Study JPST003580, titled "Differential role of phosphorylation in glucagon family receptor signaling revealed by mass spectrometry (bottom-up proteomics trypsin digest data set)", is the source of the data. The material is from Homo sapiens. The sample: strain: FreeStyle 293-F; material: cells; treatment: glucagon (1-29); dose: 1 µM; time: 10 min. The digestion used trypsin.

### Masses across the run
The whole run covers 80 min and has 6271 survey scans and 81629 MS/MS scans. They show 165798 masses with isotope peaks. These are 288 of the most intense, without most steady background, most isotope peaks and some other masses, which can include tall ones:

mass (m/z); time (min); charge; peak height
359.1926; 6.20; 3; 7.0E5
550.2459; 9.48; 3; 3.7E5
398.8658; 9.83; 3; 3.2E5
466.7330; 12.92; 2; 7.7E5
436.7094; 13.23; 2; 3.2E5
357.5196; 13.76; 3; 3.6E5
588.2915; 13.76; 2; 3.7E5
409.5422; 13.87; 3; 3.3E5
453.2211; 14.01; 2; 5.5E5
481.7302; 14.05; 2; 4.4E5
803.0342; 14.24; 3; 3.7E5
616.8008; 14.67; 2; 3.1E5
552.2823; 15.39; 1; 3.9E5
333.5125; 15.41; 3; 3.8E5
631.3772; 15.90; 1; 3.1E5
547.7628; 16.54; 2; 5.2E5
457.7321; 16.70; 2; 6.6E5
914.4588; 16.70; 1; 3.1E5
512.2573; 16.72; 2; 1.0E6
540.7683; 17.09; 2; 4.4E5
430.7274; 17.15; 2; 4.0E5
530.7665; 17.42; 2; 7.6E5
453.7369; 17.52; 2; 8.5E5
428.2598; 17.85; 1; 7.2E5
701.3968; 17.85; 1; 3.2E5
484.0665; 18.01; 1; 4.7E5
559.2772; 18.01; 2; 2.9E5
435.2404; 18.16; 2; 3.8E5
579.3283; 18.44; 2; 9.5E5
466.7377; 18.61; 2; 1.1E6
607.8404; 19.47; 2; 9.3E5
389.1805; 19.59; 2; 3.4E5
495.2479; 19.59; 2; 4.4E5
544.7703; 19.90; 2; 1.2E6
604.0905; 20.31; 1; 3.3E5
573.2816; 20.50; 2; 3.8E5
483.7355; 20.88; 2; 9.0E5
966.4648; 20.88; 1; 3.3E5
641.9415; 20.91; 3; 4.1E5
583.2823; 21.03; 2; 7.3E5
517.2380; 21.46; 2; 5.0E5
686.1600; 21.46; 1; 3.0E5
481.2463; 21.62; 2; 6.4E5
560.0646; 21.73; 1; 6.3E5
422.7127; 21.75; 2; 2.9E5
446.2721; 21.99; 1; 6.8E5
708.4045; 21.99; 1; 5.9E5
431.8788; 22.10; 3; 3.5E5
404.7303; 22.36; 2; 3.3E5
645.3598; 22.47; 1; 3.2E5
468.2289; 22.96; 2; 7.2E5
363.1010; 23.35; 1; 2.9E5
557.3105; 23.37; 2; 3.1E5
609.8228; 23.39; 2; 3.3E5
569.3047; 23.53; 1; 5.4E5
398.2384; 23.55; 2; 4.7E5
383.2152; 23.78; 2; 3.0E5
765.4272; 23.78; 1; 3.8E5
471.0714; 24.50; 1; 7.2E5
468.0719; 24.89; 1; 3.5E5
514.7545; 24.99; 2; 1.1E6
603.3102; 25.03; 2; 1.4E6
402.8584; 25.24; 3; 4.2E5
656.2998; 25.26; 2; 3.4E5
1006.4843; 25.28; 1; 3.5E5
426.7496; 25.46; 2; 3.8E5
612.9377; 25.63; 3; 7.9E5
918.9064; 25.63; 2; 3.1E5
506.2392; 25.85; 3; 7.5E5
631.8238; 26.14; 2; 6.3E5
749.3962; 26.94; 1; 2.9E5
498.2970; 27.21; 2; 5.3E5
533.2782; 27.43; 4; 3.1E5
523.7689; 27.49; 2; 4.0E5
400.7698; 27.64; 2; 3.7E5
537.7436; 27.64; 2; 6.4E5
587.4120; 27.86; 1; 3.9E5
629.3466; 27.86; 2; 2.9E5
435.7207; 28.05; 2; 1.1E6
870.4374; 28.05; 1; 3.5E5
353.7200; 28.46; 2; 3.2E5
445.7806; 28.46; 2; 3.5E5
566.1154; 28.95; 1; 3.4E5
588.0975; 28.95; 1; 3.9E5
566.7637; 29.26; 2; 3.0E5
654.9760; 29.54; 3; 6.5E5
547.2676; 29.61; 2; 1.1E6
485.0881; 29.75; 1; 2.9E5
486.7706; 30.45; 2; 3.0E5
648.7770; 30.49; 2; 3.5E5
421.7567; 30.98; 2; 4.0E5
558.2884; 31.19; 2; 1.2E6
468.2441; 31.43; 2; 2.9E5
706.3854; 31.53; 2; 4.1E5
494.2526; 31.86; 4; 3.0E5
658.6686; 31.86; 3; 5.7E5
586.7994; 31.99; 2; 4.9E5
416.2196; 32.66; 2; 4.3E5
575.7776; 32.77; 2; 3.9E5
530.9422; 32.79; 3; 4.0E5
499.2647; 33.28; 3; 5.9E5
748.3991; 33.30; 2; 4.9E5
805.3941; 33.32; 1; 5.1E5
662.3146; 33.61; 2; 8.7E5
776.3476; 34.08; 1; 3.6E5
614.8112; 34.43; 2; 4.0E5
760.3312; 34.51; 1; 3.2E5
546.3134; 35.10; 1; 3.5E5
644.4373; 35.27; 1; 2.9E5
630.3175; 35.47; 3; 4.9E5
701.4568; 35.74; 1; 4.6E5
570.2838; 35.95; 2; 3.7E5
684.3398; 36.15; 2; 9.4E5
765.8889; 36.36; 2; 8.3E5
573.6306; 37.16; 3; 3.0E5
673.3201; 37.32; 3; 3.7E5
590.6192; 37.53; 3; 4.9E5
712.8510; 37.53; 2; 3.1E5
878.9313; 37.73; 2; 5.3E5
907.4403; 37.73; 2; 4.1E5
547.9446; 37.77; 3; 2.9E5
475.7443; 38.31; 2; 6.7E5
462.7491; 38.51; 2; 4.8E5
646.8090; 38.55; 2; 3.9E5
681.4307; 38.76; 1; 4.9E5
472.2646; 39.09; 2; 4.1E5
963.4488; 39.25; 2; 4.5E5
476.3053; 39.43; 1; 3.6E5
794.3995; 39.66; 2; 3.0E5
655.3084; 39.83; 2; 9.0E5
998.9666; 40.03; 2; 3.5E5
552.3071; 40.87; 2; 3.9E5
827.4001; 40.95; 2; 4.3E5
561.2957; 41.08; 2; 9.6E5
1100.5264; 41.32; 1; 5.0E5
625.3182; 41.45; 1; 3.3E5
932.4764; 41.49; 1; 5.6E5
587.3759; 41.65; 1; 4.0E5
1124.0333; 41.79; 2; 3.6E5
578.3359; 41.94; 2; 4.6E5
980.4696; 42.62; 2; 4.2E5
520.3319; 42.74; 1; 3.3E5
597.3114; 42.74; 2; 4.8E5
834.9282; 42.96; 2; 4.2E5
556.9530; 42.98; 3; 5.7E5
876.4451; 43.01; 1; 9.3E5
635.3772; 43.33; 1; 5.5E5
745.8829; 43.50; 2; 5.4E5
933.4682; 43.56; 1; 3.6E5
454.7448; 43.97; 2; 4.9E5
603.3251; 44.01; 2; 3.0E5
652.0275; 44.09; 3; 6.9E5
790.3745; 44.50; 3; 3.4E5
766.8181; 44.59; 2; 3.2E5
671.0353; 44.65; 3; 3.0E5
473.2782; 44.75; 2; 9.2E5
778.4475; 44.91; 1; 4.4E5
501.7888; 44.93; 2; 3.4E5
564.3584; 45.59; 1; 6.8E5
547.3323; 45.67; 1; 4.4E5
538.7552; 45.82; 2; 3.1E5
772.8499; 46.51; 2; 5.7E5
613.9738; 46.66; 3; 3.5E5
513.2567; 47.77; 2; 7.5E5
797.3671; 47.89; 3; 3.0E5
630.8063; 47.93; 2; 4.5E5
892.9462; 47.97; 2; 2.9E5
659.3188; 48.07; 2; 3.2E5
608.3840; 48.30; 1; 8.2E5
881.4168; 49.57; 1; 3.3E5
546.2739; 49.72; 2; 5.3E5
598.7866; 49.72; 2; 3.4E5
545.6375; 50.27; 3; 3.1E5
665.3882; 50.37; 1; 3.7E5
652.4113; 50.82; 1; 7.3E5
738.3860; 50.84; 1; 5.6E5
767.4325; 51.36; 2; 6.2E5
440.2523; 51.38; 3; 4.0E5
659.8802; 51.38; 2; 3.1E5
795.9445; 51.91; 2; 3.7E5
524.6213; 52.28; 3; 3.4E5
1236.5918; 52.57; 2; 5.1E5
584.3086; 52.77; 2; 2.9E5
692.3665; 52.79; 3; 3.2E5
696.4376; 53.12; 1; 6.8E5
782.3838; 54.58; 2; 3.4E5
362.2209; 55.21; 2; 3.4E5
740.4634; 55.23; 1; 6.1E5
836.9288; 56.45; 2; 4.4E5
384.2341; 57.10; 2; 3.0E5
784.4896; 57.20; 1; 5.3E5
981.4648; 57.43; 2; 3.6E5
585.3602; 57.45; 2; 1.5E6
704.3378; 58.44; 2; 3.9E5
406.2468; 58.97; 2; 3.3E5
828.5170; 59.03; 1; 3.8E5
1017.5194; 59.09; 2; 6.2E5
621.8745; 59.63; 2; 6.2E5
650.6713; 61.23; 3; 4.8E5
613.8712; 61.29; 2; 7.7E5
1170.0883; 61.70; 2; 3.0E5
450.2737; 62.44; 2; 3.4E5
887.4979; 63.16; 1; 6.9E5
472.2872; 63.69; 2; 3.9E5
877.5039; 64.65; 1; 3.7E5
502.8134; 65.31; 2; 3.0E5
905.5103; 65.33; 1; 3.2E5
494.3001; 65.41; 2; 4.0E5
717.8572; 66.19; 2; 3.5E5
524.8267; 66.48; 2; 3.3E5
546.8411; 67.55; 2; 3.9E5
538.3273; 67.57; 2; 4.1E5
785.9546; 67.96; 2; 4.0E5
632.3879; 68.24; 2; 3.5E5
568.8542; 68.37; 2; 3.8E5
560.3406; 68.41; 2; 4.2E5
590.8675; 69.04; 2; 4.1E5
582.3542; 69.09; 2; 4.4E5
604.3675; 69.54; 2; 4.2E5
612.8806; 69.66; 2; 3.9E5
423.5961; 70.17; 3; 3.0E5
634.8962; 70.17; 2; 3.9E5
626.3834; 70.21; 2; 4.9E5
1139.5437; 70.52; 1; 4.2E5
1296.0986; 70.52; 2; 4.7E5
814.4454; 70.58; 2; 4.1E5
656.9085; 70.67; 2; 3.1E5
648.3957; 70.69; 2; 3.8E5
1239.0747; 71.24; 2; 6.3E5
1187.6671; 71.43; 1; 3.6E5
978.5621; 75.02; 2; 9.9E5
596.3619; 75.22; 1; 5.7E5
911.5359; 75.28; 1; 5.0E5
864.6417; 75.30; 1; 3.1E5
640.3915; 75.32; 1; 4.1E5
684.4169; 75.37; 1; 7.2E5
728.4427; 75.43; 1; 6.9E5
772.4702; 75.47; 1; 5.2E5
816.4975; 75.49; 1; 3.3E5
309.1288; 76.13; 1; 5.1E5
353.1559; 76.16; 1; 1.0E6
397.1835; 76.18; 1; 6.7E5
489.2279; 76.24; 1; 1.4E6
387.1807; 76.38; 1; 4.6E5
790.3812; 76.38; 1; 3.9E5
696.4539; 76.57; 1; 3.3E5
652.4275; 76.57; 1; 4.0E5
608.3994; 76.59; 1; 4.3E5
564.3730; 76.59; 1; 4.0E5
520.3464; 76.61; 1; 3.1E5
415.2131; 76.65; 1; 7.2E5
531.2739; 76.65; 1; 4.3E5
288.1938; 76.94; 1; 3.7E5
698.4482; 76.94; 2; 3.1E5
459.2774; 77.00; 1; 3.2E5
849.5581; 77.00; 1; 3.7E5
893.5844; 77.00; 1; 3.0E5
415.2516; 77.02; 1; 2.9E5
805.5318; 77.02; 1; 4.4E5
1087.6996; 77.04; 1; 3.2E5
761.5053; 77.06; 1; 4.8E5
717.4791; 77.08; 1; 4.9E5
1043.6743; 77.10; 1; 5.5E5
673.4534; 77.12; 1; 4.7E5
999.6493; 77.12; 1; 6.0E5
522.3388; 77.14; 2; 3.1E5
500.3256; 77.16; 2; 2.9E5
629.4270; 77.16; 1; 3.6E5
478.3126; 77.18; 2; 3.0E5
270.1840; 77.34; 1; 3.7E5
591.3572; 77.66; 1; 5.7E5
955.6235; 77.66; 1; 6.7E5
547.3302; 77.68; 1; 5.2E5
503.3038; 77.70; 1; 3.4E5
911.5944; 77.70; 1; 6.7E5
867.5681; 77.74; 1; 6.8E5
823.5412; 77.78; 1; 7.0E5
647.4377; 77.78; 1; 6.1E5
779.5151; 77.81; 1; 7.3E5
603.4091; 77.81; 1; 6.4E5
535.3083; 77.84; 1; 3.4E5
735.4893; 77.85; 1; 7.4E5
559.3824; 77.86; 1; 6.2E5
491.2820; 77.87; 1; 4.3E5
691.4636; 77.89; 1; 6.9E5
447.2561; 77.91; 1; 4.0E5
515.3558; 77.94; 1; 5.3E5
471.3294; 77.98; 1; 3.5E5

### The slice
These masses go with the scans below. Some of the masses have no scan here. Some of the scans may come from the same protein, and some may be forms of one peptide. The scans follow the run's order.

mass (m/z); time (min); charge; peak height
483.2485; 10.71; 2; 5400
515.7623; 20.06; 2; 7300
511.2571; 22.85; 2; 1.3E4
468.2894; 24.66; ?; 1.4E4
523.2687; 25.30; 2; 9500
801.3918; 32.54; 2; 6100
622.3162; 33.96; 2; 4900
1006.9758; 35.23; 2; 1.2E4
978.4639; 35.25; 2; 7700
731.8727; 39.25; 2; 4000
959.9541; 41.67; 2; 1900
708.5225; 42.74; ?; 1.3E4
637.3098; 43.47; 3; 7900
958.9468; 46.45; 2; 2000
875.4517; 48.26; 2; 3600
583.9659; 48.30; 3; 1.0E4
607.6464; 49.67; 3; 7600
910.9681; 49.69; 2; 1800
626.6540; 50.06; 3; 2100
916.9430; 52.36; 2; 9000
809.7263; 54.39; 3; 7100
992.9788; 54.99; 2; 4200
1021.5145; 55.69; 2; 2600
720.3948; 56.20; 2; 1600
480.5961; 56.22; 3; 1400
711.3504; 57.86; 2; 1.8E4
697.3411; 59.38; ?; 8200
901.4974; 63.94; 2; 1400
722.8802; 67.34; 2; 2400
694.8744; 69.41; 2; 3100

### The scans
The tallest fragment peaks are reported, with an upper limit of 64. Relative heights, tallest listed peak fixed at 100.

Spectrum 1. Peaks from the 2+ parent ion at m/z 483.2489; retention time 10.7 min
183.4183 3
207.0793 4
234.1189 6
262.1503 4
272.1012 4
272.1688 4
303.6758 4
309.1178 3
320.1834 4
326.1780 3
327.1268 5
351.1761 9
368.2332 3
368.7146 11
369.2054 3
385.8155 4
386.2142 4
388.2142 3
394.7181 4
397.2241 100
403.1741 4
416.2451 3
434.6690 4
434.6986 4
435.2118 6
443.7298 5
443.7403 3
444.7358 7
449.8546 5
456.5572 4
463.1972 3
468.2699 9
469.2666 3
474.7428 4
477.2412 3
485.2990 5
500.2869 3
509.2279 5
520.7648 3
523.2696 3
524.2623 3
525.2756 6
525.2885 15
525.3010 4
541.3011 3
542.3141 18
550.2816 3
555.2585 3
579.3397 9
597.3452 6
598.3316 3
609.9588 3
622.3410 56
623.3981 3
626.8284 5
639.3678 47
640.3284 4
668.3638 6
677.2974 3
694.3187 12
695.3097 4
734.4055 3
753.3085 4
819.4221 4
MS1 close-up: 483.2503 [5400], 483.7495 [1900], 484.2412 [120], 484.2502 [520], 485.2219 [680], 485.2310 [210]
Assigned peaks: y2 at 272.1688, y4 at 485.2990, y5 at 542.3141, y6 at 639.3678, y6^2 at 320.1834, y7^2 at 368.7146, y8^2 at 397.2241, b4 at 327.1268, b8 at 694.3187, y4-17 at 468.2699, y5-17 at 525.2885, y6-17 at 622.3410, b4-18 at 309.1178, b6-18 at 463.1972, b8-17 at 677.2974, precursor-17^2 at 474.7428
Best hit: GDGPPGGRPR
Conf.: confident, 99%
Other candidates: n/a

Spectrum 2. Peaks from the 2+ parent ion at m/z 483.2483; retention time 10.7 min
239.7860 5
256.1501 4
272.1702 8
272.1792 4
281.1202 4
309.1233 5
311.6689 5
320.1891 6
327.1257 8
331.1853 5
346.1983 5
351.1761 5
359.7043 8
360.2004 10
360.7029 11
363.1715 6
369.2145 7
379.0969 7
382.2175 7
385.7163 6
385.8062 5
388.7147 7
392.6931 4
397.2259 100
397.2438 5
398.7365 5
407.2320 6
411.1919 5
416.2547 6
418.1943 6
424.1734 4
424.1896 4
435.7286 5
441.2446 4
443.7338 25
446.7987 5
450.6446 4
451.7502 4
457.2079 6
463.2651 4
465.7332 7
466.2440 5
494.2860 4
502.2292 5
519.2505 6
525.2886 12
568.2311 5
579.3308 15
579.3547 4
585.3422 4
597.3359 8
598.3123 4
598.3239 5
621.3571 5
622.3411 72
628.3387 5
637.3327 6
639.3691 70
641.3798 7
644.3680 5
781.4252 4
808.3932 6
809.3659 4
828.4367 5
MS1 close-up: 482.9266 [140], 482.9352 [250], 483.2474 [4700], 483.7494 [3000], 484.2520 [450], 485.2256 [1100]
Same neutral mass and time as scan 1, whose b4, y2, y6, y6^2 and y8^2 recur. So it is probably the same peptide, although on its own this scan gives no match.
Assigned peaks: -
Best hit: no reliable match

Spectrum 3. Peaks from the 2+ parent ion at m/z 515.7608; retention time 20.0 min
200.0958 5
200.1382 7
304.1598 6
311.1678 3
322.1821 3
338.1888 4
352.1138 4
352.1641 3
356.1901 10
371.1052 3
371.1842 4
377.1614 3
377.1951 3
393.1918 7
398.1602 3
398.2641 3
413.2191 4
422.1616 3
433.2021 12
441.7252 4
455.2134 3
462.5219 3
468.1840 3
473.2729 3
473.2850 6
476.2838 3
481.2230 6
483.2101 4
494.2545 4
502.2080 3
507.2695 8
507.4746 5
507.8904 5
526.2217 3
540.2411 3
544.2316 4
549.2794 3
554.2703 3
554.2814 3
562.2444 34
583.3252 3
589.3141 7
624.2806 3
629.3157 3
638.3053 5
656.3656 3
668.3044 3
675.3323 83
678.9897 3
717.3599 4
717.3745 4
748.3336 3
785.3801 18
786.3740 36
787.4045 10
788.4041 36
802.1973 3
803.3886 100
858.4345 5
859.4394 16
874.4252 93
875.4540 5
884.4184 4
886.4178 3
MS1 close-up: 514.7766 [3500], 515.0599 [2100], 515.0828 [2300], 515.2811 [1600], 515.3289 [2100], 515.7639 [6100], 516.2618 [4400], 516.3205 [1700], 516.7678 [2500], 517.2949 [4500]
Assigned peaks: y2 at 304.1598, y3 at 433.2021, y4 at 562.2444, y5 at 675.3323, y6 at 803.3886, y7 at 874.4252, b3 at 356.1901, y4-18 at 544.2316, y6-18 at 785.3801, y6-18^2 at 393.1918, a2 at 200.1382
Best hit: (+57.02)-VAQLEEER
Conf.: fairly confident, 85%
Other candidates: something unlisted (doubtful, 15%)

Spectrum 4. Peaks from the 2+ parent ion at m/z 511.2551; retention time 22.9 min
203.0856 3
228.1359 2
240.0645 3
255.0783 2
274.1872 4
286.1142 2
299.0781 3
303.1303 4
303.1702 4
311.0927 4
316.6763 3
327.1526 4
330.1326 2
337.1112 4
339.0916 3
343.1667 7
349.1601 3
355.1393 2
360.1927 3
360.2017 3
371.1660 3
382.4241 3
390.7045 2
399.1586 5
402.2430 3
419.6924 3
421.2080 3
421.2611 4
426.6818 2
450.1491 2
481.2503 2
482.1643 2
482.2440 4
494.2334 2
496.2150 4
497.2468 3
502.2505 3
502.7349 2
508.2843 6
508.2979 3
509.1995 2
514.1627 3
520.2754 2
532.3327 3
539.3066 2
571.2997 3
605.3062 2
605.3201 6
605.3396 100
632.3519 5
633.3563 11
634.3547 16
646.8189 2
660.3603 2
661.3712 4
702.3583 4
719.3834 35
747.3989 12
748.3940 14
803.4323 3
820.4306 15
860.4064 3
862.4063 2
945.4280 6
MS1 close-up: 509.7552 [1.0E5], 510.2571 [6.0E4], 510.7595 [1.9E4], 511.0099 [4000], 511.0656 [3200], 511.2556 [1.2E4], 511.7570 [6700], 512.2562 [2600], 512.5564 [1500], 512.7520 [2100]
Assigned peaks: y2 at 274.1872, y3 at 421.2611, y4 at 508.2843, y5 at 605.3396, y5^2 at 303.1702, y6 at 719.3834, y6^2 at 360.1927, y7 at 820.4306, b3 at 303.1303, y6-17 at 702.3583, b4-18 at 399.1586, b5-18 at 496.2150, precursor-18^2 at 502.2505
Best hit: SNTNPSFVR
Conf.: confident, 99%
Other candidates: n/a

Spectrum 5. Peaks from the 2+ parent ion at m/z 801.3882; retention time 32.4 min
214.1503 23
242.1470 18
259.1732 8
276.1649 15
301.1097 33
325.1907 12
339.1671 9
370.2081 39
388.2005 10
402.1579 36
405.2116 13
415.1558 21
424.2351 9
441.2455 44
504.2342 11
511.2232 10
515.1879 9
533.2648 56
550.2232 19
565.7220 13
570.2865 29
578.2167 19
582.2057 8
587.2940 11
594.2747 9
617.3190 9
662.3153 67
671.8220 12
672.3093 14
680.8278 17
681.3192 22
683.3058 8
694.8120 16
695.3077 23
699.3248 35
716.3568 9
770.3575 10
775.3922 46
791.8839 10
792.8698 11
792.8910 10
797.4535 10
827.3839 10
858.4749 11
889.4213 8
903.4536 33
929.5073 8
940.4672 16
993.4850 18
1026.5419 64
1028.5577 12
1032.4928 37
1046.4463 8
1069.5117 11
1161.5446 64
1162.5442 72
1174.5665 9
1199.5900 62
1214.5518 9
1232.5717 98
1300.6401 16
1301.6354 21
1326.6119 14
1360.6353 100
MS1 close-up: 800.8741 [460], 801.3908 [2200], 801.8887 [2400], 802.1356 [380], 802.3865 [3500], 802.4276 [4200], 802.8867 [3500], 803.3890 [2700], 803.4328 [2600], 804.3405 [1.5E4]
Assigned peaks: y2 at 276.1649, y3 at 405.2116, y4 at 533.2648, y5 at 662.3153, y6 at 775.3922, y6^2 at 388.2005, y7 at 903.4536, y8 at 1032.4928, y9 at 1161.5446, y10 at 1232.5717, y11 at 1360.6353, y11^2 at 680.8278, b2 at 242.1470, b3 at 370.2081, b4 at 441.2455, b5 at 570.2865, b6 at 699.3248, b7 at 827.3839, b8 at 940.4672, b9 at 1069.5117, b11 at 1326.6119, y10-18 at 1214.5518, y11-18^2 at 671.8220, y11-17^2 at 672.3093, b6-18 at 681.3192, precursor-17^2 at 792.8698, y9 M+1 at 1162.5442
Best hit: (+57.02)-LAQAEEQLEQETR
Conf.: leaning, 75%
Other candidates: something unlisted (doubtful, 25%)

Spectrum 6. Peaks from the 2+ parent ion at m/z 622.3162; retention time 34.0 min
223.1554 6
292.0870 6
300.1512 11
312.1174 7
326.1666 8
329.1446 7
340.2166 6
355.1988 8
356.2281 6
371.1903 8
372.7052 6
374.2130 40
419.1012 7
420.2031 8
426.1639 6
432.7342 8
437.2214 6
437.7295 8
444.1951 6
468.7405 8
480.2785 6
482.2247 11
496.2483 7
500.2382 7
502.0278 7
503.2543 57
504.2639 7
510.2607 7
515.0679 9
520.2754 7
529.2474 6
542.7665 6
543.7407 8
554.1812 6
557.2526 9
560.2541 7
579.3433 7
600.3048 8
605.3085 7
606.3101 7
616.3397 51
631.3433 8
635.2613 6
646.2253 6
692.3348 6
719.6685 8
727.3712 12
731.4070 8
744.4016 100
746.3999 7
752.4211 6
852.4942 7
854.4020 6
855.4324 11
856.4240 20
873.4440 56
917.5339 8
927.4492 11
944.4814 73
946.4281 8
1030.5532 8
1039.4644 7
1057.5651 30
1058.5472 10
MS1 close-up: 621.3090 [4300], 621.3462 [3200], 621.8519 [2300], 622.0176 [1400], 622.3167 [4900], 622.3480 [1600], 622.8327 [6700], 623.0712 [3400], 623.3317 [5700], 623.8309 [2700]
Assigned peaks: y3 at 374.2130, y4 at 503.2543, y5 at 616.3397, y6 at 744.4016, y6^2 at 372.7052, y7 at 873.4440, y7^2 at 437.2214, y8 at 944.4814, y9 at 1057.5651, b3 at 300.1512, b4 at 371.1903, b5 at 500.2382, y6-17 at 727.3712, y7-18 at 855.4324, y7-17 at 856.4240, y8-17 at 927.4492, y9-18^2 at 520.2754, b5-18 at 482.2247, int(AEQ) at 329.1446
Best hit: GELAEQLEQAR
Conf.: confident, 99%
Other candidates: n/a

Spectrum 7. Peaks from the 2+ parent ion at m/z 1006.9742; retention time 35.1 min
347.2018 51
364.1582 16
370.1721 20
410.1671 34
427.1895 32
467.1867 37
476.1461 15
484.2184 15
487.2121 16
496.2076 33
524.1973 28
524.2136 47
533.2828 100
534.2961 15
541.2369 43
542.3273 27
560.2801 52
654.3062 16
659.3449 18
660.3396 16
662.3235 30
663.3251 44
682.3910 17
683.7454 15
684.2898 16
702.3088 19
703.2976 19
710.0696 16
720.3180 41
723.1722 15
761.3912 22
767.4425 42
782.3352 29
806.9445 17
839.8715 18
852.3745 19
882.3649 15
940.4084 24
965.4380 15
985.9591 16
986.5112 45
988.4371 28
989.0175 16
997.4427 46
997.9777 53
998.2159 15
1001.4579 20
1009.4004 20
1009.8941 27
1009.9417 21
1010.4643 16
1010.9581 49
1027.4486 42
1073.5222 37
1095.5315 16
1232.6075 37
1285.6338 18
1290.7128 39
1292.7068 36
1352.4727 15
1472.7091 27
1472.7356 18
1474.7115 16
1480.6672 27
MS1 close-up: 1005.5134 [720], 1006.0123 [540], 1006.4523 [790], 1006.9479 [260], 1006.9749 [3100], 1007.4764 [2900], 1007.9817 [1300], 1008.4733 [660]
Assigned peaks: y3 at 347.2018, y4 at 533.2828, y5 at 662.3235, y6 at 761.3912, y8 at 986.5112, y9 at 1073.5222, y14 at 1472.7091, b4 at 370.1721, b5 at 427.1895, b6 at 484.2184, b7 at 541.2369, b10 at 782.3352, b12 at 940.4084, b13 at 1027.4486, b17 at 1480.6672, precursor-18^2 at 997.9777, int(PGSGTS) at 487.2121
Best hit: (+57.02)-GPSAGGGPGSGTSPQVEWTAR
Conf.: leaning, 75%
Other candidates: something unlisted (doubtful, 25%)

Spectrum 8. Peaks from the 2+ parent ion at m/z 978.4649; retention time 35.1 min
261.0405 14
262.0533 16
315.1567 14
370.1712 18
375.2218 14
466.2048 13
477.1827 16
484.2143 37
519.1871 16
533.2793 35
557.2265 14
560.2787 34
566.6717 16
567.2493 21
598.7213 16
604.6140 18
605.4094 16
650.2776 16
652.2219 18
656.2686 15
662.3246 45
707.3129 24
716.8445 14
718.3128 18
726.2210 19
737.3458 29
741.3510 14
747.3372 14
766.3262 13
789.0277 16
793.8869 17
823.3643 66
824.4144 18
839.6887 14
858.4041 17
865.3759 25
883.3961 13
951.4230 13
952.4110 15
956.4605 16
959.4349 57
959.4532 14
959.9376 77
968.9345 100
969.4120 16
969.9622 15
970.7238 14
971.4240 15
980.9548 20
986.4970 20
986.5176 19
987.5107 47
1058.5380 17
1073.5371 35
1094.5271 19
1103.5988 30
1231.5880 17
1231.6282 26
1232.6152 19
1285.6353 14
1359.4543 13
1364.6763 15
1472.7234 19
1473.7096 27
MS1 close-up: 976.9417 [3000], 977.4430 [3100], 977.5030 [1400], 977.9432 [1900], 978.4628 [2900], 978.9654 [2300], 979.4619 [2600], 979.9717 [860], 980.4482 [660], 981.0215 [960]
Assigned peaks: y4 at 533.2793, y5 at 662.3246, y8 at 986.4970, y9 at 1073.5371, y11 at 1231.5880, y14 at 1472.7234, y16^2 at 793.8869, b5 at 370.1712, b7 at 484.2143, b12 at 883.3961, b7-18 at 466.2048, b10-18 at 707.3129, b12-18 at 865.3759, b13-18 at 952.4110, precursor-17^2 at 969.9622, int(PQVEWT) at 741.3510
Best hit: GPSAGGGPGSGTSPQVEWTAR
Conf.: fairly confident, 90%
Other candidates: n/a

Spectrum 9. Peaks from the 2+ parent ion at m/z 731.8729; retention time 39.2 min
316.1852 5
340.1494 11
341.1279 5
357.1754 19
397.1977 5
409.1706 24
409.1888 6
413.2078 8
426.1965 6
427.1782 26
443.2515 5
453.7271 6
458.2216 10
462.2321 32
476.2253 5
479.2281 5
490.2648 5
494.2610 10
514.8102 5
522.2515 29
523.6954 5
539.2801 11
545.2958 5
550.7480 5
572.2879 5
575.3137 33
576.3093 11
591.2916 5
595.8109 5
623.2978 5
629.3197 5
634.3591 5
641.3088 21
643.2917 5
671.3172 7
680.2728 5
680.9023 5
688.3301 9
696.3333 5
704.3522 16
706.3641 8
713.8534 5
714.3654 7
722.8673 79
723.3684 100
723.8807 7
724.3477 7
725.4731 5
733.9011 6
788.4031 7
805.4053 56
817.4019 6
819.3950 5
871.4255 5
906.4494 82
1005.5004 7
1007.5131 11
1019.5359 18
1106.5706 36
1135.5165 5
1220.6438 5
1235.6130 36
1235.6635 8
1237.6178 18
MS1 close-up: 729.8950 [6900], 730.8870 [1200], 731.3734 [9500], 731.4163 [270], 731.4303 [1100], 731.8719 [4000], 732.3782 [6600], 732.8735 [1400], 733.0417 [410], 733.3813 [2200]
Assigned peaks: y4 at 462.2321, y5 at 575.3137, y6 at 704.3522, y7 at 805.4053, y8 at 906.4494, y8^2 at 453.7271, y9 at 1019.5359, y10 at 1106.5706, y11 at 1235.6130, b3 at 357.1754, b3-17 at 340.1494, b4-18 at 426.1965, b4-17 at 427.1782, b5-18 at 539.2801, b6-17 at 641.3088, precursor-18^2 at 722.8673, precursor-17^2 at 723.3684, int(LTT) at 316.1852
Best hit: QVESLTTELSAER
Conf.: confident, 99%
Other candidates: n/a

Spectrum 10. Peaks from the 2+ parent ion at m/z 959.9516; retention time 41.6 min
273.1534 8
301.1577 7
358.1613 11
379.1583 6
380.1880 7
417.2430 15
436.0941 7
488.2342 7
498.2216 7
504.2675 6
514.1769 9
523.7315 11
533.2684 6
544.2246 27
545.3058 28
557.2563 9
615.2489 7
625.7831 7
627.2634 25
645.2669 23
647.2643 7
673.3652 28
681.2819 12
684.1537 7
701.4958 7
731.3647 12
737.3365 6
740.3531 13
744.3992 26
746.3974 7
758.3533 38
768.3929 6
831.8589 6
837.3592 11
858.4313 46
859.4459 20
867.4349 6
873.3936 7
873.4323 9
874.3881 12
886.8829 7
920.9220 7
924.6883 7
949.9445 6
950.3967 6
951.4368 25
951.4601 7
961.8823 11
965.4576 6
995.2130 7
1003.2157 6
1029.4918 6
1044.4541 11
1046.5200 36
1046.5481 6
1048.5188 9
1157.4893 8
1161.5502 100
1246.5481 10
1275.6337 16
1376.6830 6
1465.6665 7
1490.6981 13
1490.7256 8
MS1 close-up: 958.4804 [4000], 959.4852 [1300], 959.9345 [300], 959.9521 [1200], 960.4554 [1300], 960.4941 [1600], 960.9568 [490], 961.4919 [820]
Assigned peaks: y3 at 417.2430, y4 at 545.3058, y5 at 673.3652, y6 at 744.3992, y7 at 858.4313, y9 at 1046.5200, y10 at 1161.5502, y13 at 1490.6981, b5 at 544.2246, b6 at 645.2669, b7 at 758.3533, b8 at 873.3936, b12 at 1246.5481, y9-17 at 1029.4918, y13-17^2 at 737.3365, b6-18 at 627.2634, b7-18 at 740.3531, b11-18 at 1157.4893, precursor-17^2 at 951.4368, int(LED) at 358.1613
Best hit: GELEDTLDSTNAQQELR
Conf.: confident, 99%
Other candidates: n/a

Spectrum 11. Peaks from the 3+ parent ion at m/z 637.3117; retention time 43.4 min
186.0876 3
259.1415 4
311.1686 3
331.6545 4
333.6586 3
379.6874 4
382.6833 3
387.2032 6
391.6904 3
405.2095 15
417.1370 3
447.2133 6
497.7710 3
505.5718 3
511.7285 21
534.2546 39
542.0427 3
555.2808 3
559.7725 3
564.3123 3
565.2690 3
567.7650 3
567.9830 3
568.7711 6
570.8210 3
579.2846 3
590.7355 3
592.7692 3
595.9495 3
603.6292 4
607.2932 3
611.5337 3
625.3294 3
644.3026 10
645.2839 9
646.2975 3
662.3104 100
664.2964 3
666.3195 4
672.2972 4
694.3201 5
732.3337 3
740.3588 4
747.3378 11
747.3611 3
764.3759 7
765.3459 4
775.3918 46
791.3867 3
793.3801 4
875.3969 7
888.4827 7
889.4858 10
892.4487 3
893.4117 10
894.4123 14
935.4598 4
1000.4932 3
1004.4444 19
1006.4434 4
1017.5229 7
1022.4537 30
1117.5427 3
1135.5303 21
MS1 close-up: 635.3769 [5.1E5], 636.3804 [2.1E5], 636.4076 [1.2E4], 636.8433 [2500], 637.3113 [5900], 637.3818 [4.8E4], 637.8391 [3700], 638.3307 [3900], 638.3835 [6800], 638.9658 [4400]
Assigned peaks: y3 at 405.2095, y4 at 534.2546, y5 at 662.3104, y5^2 at 331.6545, y6 at 775.3918, y7 at 888.4827, y8 at 1017.5229, y11^2 at 666.3195, y13^2 at 791.3867, b5 at 579.2846, b6 at 694.3201, b7 at 765.3459, b8 at 893.4117, b8^2 at 447.2133, b9 at 1022.4537, b9^2 at 511.7285, b10 at 1135.5303, y2-17 at 259.1415, y3-18 at 387.2032, y5-18 at 644.3026, y5-17 at 645.2839, y6-17^2 at 379.6874, y8-17 at 1000.4932, b7-18 at 747.3378, b8-18 at 875.3969, b9-18 at 1004.4444, b10-18 at 1117.5427
Best hit: EAQLHDAQELLQEETR
Conf.: confident, 99%
Other candidates: n/a

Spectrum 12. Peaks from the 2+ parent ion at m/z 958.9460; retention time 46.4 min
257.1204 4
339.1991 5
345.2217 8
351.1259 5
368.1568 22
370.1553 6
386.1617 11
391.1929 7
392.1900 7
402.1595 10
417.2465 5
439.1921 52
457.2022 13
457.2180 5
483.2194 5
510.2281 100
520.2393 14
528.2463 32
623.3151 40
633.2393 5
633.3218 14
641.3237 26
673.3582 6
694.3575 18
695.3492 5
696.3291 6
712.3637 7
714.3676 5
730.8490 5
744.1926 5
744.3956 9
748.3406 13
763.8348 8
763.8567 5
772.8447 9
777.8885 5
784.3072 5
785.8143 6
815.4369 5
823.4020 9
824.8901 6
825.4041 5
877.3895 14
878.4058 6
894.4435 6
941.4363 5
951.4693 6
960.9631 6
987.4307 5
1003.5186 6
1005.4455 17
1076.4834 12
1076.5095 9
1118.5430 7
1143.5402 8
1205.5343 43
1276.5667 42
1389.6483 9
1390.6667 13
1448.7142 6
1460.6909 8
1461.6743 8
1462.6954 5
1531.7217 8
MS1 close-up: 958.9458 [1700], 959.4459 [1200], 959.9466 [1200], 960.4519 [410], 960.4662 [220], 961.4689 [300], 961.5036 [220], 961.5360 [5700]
Assigned peaks: y3 at 391.1929, y4 at 520.2393, y5 at 633.3218, y6 at 748.3406, y7 at 877.3895, y8 at 1005.4455, y9 at 1076.4834, y10 at 1205.5343, y11 at 1276.5667, y12 at 1389.6483, y13 at 1460.6909, y13^2 at 730.8490, y14 at 1531.7217, b3 at 386.1617, b4 at 457.2022, b5 at 528.2463, b6 at 641.3237, b7 at 712.3637, y8-18 at 987.4307, b3-18 at 368.1568, b4-18 at 439.1921, b5-18 at 510.2281, b6-18 at 623.3151, b7-18 at 694.3575, b8-18 at 823.4020, b9-18 at 894.4435
Best hit: (+57.02)-EAQAALAEAQEDLESER
Conf.: tentative, 55%
Other candidates: E(+57.02)AQAALAEAQEDLESER (doubtful, 10%); something unlisted (doubtful, 35%)

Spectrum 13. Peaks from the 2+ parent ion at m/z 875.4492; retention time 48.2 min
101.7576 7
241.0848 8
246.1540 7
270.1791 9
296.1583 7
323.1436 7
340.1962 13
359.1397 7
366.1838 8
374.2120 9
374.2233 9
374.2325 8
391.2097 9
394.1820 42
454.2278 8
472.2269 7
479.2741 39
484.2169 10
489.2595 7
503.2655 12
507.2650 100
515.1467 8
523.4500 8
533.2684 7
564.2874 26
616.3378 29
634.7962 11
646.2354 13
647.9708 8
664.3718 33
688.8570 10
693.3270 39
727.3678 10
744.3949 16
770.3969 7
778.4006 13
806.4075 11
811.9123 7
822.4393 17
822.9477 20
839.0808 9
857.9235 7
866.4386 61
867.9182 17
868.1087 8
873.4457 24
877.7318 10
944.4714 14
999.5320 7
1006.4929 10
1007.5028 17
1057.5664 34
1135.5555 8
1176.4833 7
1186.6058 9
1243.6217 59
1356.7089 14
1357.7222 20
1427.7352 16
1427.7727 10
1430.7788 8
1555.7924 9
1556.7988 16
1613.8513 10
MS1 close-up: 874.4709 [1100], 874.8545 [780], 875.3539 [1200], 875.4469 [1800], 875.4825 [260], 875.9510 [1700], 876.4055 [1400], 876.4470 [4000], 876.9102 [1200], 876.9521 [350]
Relative to scan 6, the neutral mass is about 506.27 Da heavier. Shared peaks include scan 6's y3, y4, y5, y6, y7, y8 and y9. Moved by the same mass: scan 6's b3 to 806.4075 (b8 here), b5 to 1006.4929 (b10 here).
Assigned peaks: y2 at 246.1540, y3 at 374.2120, y4 at 503.2655, y5 at 616.3378, y6 at 744.3949, y7 at 873.4457, y8 at 944.4714, y9 at 1057.5664, y10 at 1186.6058, y11 at 1243.6217, y12 at 1356.7089, y13 at 1427.7352, y14 at 1555.7924, y14^2 at 778.4006, b3 at 323.1436, b4 at 394.1820, b5 at 507.2650, b6 at 564.2874, b7 at 693.3270, b8 at 806.4075, b10 at 1006.4929, y6-17 at 727.3678, b5-18 at 489.2595, a4 at 366.1838, precursor-18^2 at 866.4386, y12 M+1 at 1357.7222, y14 M+1 at 1556.7988
Best hit: HGQALGELAEQLEQAR
Conf.: confident, 99%
Other candidates: n/a

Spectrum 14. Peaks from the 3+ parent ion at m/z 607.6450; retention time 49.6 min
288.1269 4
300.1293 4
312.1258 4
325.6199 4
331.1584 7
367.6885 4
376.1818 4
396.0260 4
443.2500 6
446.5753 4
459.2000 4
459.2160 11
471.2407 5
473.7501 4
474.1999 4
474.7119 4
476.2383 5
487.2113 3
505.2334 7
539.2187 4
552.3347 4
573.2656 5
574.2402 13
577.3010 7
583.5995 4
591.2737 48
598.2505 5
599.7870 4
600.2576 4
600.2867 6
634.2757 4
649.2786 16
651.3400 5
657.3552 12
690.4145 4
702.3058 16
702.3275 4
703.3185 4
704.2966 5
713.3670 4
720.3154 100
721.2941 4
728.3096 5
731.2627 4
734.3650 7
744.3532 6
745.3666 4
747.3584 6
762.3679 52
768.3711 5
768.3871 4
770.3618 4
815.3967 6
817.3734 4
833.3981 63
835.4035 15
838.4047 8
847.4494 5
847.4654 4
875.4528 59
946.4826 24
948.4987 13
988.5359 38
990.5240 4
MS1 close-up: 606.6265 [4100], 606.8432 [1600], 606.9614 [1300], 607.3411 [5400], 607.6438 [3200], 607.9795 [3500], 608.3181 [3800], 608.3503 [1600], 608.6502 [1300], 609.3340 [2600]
Assigned peaks: y5 at 591.2737, y6 at 720.3154, y7 at 833.3981, y8 at 946.4826, y8^2 at 473.7501, b5 at 649.2786, b6 at 762.3679, b7 at 875.4528, b8 at 988.5359, y3-17 at 331.1584, y4-17 at 459.2160, y5-18 at 573.2656, y5-17 at 574.2402, y6-18 at 702.3058, y7-18 at 815.3967, y14-17^2 at 838.4047, b6-18 at 744.3532
Best hit: KFEEDLLLLEDQNSK
Conf.: confident, 99%
Other candidates: n/a

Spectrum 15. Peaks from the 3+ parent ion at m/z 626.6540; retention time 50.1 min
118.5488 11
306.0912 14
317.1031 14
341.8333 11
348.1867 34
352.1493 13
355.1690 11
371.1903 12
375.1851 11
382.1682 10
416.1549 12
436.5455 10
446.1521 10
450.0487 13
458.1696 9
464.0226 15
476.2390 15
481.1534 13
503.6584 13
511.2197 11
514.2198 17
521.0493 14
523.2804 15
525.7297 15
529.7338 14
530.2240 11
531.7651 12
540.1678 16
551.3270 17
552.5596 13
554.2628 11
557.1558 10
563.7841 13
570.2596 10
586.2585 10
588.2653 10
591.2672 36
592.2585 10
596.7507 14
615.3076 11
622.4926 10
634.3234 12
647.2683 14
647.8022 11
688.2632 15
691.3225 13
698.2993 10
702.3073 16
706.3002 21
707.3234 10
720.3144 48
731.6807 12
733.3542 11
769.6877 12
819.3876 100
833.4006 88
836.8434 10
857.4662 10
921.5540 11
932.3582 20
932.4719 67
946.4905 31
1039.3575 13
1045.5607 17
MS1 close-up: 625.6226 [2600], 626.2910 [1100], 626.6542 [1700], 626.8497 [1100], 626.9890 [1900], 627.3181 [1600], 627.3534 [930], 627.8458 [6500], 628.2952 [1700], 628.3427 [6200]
Assigned peaks: y3 at 348.1867, y4 at 476.2390, y6 at 720.3144, y7 at 833.4006, y8 at 946.4905, b4 at 591.2672, b5 at 706.3002, b6 at 819.3876, b7 at 932.4719, b8 at 1045.5607, b8^2 at 523.2804, y6-18 at 702.3073, y6-17^2 at 352.1493
Best hit: (+57.02)-KFEEDLLLLEDQNSK
Conf.: doubtful, 25%
Other candidates: KFEE(+57.02)DLLLLEDQNSK (doubtful, 15%); KFE(+57.02)EDLLLLEDQNSK (doubtful, 15%); KFEED(+57.02)LLLLEDQNSK (doubtful, 10%); something unlisted (doubtful, 35%)

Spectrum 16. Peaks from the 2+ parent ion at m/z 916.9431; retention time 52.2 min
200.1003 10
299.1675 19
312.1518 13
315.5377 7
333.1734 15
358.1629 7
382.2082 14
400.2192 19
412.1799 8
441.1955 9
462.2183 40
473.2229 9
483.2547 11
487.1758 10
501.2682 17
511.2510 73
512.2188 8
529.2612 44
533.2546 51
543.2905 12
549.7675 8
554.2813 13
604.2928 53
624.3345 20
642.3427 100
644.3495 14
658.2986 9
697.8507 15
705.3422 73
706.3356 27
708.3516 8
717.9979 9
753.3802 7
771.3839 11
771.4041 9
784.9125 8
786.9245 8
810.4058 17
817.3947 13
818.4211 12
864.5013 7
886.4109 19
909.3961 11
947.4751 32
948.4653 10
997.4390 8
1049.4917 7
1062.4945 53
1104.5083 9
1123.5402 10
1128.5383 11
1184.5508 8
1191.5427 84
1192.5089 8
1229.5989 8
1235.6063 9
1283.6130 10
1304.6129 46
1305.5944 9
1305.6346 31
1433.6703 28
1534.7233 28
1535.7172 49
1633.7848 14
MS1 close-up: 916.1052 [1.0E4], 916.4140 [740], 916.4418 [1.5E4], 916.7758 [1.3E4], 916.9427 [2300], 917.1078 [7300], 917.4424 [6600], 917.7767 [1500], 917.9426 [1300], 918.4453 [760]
Assigned peaks: y3 at 333.1734, y4 at 462.2183, y5 at 533.2546, y6 at 604.2928, y7 at 705.3422, y8 at 818.4211, y9 at 947.4751, y10 at 1062.4945, y11 at 1191.5427, y12 at 1304.6129, y13 at 1433.6703, y14 at 1534.7233, y15 at 1633.7848, y15^2 at 817.3947, b2 at 200.1003, b3 at 299.1675, b4 at 400.2192, b5 at 529.2612, b6 at 642.3427, b7 at 771.3839, b8 at 886.4109, b10 at 1128.5383, b11 at 1229.5989, b4-18 at 382.2082, b5-18 at 511.2510, b6-18 at 624.3345, b7-18 at 753.3802, b9-18 at 997.4390, b12-17 at 1283.6130, a5 at 501.2682, int(LED) at 358.1629, int(TELE) at 473.2229, y14 M+1 at 1535.7172
Best hit: AQVTELEDELTAAEDAK
Conf.: confident, 99%
Other candidates: n/a

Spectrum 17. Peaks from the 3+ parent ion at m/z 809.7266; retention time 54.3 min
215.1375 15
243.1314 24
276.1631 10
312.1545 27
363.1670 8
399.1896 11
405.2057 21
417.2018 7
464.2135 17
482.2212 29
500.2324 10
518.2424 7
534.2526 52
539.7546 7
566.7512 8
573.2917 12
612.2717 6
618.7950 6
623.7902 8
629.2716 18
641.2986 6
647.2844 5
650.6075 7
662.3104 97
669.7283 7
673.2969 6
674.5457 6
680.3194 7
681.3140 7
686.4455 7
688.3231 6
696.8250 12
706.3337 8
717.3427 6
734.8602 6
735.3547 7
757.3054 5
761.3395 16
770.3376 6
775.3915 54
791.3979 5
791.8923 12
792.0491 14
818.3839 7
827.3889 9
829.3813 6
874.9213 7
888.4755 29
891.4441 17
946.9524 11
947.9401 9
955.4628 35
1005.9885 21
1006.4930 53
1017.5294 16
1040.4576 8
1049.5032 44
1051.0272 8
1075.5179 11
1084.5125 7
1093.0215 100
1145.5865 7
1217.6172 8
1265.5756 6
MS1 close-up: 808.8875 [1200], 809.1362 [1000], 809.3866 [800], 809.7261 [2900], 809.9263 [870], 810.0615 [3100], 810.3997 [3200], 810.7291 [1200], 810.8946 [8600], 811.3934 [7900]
Against scan 11, the neutral mass is about 517.24 Da heavier. Shared peaks include scan 11's y3, y4, y5, y6, y7, y8 and y13^2. Shifted by that mass, divided by the ion's charge: that scan's b9^2 to 770.3376 (b14^2 here).
Assigned peaks: y2 at 276.1631, y3 at 405.2057, y4 at 534.2526, y5 at 662.3104, y6 at 775.3915, y7 at 888.4755, y8 at 1017.5294, y9 at 1145.5865, y9^2 at 573.2917, y12^2 at 734.8602, y13^2 at 791.3979, y16^2 at 955.4628, y17^2 at 1005.9885, y18^2 at 1049.5032, y19^2 at 1093.0215, b2 at 243.1314, b4 at 417.2018, b5 at 518.2424, b6 at 647.2844, b14^2 at 770.3376, y16-17^2 at 946.9524, y19-17^2 at 1084.5125, b3-18 at 312.1545, b4-18 at 399.1896, b5-18 at 500.2324, b6-18 at 629.2716, b10-18^2 at 539.7546, b12-17 at 1265.5756, b13-18^2 at 696.8250, b14-18^2 at 761.3395, b15-17^2 at 818.3839, b16-17^2 at 874.9213, a2 at 215.1375
Best hit: ELSSTEAQLHDAQELLQEETR
Conf.: confident, 99%
Other candidates: n/a

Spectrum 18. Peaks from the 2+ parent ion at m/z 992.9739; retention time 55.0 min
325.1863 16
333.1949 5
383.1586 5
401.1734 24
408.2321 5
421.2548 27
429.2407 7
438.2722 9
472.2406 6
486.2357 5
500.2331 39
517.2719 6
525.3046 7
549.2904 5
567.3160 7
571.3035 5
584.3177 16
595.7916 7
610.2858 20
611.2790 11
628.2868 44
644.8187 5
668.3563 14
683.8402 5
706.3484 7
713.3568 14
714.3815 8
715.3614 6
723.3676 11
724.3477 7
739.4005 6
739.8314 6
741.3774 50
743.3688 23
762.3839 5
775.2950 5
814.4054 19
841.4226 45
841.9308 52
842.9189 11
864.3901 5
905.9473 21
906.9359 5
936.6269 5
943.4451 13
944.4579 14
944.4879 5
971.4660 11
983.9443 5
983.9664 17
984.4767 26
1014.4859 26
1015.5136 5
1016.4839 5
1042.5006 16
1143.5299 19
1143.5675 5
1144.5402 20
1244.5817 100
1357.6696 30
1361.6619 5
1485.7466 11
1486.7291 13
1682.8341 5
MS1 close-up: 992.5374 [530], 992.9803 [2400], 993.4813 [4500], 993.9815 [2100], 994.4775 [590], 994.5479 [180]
Assigned peaks: y3 at 421.2548, y4 at 584.3177, y5 at 713.3568, y6 at 814.4054, y7 at 943.4451, y8 at 1014.4859, y9 at 1143.5299, y10 at 1244.5817, y11 at 1357.6696, y12^2 at 743.3688, y14^2 at 841.4226, y15^2 at 905.9473, b4 at 401.1734, b5 at 500.2331, b6 at 628.2868, b7 at 741.3774, b9 at 971.4660, b10 at 1042.5006, b4-18 at 383.1586, b6-18 at 610.2858, b7-18 at 723.3676, b7-17 at 724.3477, a5 at 472.2406, precursor-18^2 at 983.9664, precursor-17^2 at 984.4767, int(PVQ) at 325.1863, int(PVQL) at 438.2722, int(PVQLTE) at 668.3563, y14^2 M+1 at 841.9308, y9 M+1 at 1144.5402
Best hit: SSEPVQLTEAETEYFVR
Conf.: confident, 99%
Other candidates: n/a

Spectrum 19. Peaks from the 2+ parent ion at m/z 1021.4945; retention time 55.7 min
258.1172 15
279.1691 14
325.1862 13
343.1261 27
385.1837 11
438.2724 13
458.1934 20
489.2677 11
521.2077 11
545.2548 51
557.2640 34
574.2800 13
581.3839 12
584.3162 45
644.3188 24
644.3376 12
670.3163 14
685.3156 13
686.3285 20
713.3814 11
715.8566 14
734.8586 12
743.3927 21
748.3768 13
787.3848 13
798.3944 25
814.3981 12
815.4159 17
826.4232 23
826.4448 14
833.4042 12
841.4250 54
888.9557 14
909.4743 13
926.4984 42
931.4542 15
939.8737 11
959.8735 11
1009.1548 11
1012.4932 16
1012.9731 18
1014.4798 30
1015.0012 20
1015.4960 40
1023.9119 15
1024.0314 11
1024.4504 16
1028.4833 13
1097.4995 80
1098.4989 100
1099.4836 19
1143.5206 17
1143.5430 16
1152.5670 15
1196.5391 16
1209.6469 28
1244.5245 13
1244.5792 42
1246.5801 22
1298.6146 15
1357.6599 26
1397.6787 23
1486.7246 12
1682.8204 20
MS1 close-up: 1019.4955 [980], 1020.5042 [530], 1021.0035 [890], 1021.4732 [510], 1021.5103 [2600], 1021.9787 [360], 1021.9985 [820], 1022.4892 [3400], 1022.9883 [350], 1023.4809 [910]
Compared with scan 18, this peptide measures about 57.04 Da heavier. Shared peaks include that scan's y4, y6, y8, y9, y10, y11 and y14^2. Moved by the same mass: that scan's b5 to 557.2640, b6 to 685.3156.
Assigned peaks: y4 at 584.3162, y6 at 814.3981, y8 at 1014.4798, y9 at 1143.5206, y10 at 1244.5792, y11 at 1357.6599, y14^2 at 841.4250, b4 at 458.1934, b5 at 557.2640, b6 at 685.3156, b7 at 798.3944, b9 at 1028.4833, y12-17^2 at 734.8586, b3-18 at 343.1261, precursor-18^2 at 1012.4932, precursor-17^2 at 1012.9731, int(PVQ) at 325.1862, int(PVQL) at 438.2724
Best hit: (+57.02)-SSEPVQLTEAETEYFVR
Conf.: leaning, 65%
Other candidates: something unlisted (doubtful, 35%)

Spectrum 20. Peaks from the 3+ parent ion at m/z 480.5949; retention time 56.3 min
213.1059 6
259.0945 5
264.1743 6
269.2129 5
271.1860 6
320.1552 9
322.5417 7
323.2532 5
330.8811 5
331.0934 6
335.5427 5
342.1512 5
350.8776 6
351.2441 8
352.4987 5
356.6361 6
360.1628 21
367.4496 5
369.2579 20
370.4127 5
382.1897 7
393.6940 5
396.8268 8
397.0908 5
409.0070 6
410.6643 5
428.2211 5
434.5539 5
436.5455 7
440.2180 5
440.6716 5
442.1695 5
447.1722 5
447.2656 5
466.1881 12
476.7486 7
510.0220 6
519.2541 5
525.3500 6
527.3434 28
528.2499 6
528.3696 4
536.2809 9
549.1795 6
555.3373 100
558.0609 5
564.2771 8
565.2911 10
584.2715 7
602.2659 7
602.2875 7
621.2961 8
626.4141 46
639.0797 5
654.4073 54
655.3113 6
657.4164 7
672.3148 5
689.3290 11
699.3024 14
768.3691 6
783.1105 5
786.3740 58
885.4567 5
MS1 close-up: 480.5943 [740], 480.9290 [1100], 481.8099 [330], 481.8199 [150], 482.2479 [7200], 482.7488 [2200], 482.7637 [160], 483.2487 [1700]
Assigned peaks: y3 at 360.1628, y5 at 602.2875, y6 at 689.3290, y7 at 786.3740, y7^2 at 393.6940, y8 at 885.4567, b3 at 369.2579, b4 at 555.3373, b5 at 654.4073, y5-18 at 584.2715, y7-18 at 768.3691, b3-18 at 351.2441, a4 at 527.3434, a5 at 626.4141, int(PSELH) at 564.2771, int(PSELHG) at 621.2961
Best hit: RLVWVPSELHGF
Conf.: confident, 99%
Other candidates: n/a

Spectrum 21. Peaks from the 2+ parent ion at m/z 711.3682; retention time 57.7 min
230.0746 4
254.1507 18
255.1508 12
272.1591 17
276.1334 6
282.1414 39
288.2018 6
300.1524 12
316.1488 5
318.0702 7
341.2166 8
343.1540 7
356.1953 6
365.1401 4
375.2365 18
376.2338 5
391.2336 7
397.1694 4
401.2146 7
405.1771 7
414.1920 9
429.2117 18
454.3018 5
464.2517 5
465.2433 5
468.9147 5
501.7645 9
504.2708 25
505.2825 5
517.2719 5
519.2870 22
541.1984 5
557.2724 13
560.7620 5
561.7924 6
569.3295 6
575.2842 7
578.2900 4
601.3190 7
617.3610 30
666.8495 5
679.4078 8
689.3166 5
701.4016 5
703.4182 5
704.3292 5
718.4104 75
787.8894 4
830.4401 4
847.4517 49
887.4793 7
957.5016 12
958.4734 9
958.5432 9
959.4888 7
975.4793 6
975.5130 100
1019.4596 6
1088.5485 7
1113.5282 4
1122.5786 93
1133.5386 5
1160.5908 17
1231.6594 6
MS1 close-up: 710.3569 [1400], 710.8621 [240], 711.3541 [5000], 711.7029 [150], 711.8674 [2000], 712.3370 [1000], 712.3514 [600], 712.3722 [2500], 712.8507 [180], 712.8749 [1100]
Assigned peaks: y2 at 288.2018, y3 at 375.2365, y4 at 504.2708, y5 at 617.3610, y6 at 718.4104, y7 at 847.4517, y8 at 975.5130, y9 at 1122.5786, y9^2 at 561.7924, b2 at 300.1524, b4 at 575.2842, b5 at 704.3292, y7-17 at 830.4401, y8-18 at 957.5016, y8-17 at 958.4734, b2-18 at 282.1414, b3-18 at 429.2117, b4-18 at 557.2724, a2 at 272.1591, int(FQ) at 276.1334, int(FQE) at 405.1771
Best hit: E(+57.02)LFQETLESLR
Conf.: tentative, 40%
Other candidates: (+57.02)-ELFQETLESLR (doubtful, 20%); something unlisted (tentative, 40%)

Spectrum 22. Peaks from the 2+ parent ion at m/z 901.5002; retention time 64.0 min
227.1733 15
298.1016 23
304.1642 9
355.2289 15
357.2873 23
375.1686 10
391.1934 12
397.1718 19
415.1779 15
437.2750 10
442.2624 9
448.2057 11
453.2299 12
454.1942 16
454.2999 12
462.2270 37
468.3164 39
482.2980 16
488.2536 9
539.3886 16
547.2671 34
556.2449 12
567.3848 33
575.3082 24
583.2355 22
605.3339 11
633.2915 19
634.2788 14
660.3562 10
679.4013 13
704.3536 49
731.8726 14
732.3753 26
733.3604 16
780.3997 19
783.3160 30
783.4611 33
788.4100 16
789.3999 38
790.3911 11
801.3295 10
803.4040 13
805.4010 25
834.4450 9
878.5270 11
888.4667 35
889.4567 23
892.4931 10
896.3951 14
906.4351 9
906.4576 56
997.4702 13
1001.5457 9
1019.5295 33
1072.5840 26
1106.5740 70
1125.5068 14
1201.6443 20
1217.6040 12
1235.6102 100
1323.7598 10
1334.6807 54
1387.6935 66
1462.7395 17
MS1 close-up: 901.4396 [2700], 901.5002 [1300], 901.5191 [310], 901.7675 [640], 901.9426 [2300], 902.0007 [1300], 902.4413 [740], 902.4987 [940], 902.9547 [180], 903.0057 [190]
Against scan 9, this peptide measures about 339.25 Da heavier. The peaks in common include scan 9's y4, y5, y6, y7, y8, y9, y10 and y11.
Assigned peaks: y2 at 304.1642, y4 at 462.2270, y5 at 575.3082, y6 at 704.3536, y7 at 805.4010, y8 at 906.4576, y9 at 1019.5295, y10 at 1106.5740, y11 at 1235.6102, y12 at 1334.6807, y13 at 1462.7395, y13^2 at 731.8726, y14^2 at 788.4100, b2 at 227.1733, b4 at 468.3164, b5 at 567.3848, b7 at 783.4611, y9-18 at 1001.5457, y11-18 at 1217.6040, b6-17 at 679.4013, b8-18 at 878.5270, b12-17 at 1323.7598, a5 at 539.3886, precursor-18^2 at 892.4931, int(LLQV) at 454.2999
Best hit: LLLQVESLTTELSAER
Conf.: confident, 99%
Other candidates: n/a

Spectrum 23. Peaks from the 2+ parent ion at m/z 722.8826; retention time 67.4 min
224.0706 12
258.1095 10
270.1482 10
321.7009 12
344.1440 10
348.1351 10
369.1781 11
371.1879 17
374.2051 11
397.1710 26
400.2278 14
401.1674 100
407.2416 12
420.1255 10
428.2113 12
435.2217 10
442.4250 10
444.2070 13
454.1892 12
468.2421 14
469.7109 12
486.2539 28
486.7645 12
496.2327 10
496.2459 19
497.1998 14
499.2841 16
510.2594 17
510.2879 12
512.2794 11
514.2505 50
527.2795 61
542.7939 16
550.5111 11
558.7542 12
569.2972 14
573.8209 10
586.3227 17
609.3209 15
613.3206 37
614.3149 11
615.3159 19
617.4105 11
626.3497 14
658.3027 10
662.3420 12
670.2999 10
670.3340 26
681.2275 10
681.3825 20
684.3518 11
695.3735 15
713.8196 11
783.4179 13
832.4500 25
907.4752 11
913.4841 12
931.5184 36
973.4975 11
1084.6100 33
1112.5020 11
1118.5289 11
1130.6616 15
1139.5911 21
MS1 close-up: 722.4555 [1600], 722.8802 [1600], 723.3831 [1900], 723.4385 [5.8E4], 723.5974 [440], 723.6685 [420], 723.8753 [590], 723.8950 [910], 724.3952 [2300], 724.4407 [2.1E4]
Assigned peaks: y6 at 662.3420, y8 at 832.4500, y9 at 931.5184, b3 at 344.1440, b4 at 401.1674, b5 at 514.2505, b6 at 613.3206, b7 at 670.3340, b8 at 783.4179, b11 at 1139.5911, y9-18 at 913.4841, y11-17 at 1084.6100, b5-18 at 496.2459, a5 at 486.2539, int(GLEQ) at 428.2113, int(EQVS) at 444.2070
Best hit: DVEGIVGLEQVSSL
Conf.: confident, 99%
Other candidates: n/a

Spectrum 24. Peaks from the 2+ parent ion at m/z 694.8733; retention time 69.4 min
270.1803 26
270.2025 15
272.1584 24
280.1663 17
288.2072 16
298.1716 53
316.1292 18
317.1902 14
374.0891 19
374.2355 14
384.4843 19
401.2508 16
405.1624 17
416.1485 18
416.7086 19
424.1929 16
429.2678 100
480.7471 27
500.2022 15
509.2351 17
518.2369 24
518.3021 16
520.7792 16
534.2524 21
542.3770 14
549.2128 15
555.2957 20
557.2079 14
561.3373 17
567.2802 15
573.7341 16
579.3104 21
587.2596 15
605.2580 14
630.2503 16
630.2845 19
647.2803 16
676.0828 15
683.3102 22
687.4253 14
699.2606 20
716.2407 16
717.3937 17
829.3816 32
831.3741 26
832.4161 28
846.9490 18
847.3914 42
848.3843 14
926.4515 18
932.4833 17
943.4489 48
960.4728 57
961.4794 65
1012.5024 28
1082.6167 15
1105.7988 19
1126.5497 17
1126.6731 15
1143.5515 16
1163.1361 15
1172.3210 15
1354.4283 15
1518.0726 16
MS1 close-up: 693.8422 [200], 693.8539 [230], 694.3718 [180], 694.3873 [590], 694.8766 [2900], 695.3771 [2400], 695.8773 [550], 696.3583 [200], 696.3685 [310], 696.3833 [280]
Assigned peaks: y4 at 429.2678, b5 at 518.2369, b6 at 647.2803, b8 at 847.3914, b9 at 960.4728, b6-17 at 630.2503, b8-18 at 829.3816, b9-17 at 943.4489, b11-18 at 1126.5497, a9 at 932.4833, b9 M+1 at 961.4794
Best hit: FGAQNESLLPSIL
Conf.: leaning, 80%
Other candidates: something unlisted (doubtful, 20%)

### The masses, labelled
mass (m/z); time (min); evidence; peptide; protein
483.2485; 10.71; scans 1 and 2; GDGPPGGRPR; MYH14
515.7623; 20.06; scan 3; (+57.02)-VAQLEEER; MYH14 (or a close relative)
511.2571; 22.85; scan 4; SNTNPSFVR; MYH14
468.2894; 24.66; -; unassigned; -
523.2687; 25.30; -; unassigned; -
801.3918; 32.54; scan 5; (+57.02)-LAQAEEQLEQETR (uncertain); MYH14, if the peptide is right
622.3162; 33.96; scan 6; GELAEQLEQAR; MYH14
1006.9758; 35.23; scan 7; (+57.02)-GPSAGGGPGSGTSPQVEWTAR (uncertain); MYH14, if the peptide is right
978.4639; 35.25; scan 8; GPSAGGGPGSGTSPQVEWTAR; MYH14
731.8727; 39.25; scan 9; QVESLTTELSAER; MYH14
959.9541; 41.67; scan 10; GELEDTLDSTNAQQELR; MYH14
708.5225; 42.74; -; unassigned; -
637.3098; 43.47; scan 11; EAQLHDAQELLQEETR; MYH14
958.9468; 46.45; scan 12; (+57.02)-EAQAALAEAQEDLESER (uncertain); MYH14, if the peptide is right
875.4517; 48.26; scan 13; HGQALGELAEQLEQAR; MYH14
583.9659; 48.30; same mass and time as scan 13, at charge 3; HGQALGELAEQLEQAR; MYH14
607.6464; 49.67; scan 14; KFEEDLLLLEDQNSK; MYH14
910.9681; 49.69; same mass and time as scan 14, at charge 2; KFEEDLLLLEDQNSK; MYH14
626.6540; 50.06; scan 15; (+57.02)-KFEEDLLLLEDQNSK (only a guess); MYH14, if the peptide is right
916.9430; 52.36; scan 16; AQVTELEDELTAAEDAK; MYH14
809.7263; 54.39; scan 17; ELSSTEAQLHDAQELLQEETR; MYH14
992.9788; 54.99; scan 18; SSEPVQLTEAETEYFVR; COPG2
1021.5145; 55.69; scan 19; (+57.02)-SSEPVQLTEAETEYFVR (uncertain); COPG2, if the peptide is right
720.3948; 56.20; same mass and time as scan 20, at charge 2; RLVWVPSELHGF; MYH14
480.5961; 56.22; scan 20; RLVWVPSELHGF; MYH14
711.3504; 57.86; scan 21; E(+57.02)LFQETLESLR (only a guess); MYH14, if the peptide is right
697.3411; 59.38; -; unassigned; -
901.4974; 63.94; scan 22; LLLQVESLTTELSAER; MYH14
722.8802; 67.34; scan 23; DVEGIVGLEQVSSL; MYH14
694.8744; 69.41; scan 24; FGAQNESLLPSIL (uncertain); COPG2, if the peptide is right

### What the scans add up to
- Scans 1, 3, 4, 6, 8, 9, 10, 11, 13, 14, 16, 17, 20, 22 and 23: 15 peptides of Myosin-14 (MYH14, Q7Z406). These scans cover residues 33-65, 640-663, 686-694, 899-906, 999-1013, 1170-1186, 1218-1233, 1326-1346, 1563-1579 and 1779-1794 of its 1995 residues. 1 of the peptides could also come from a close relative. Scans 5, 7, 12, 15 and 21 may belong here too.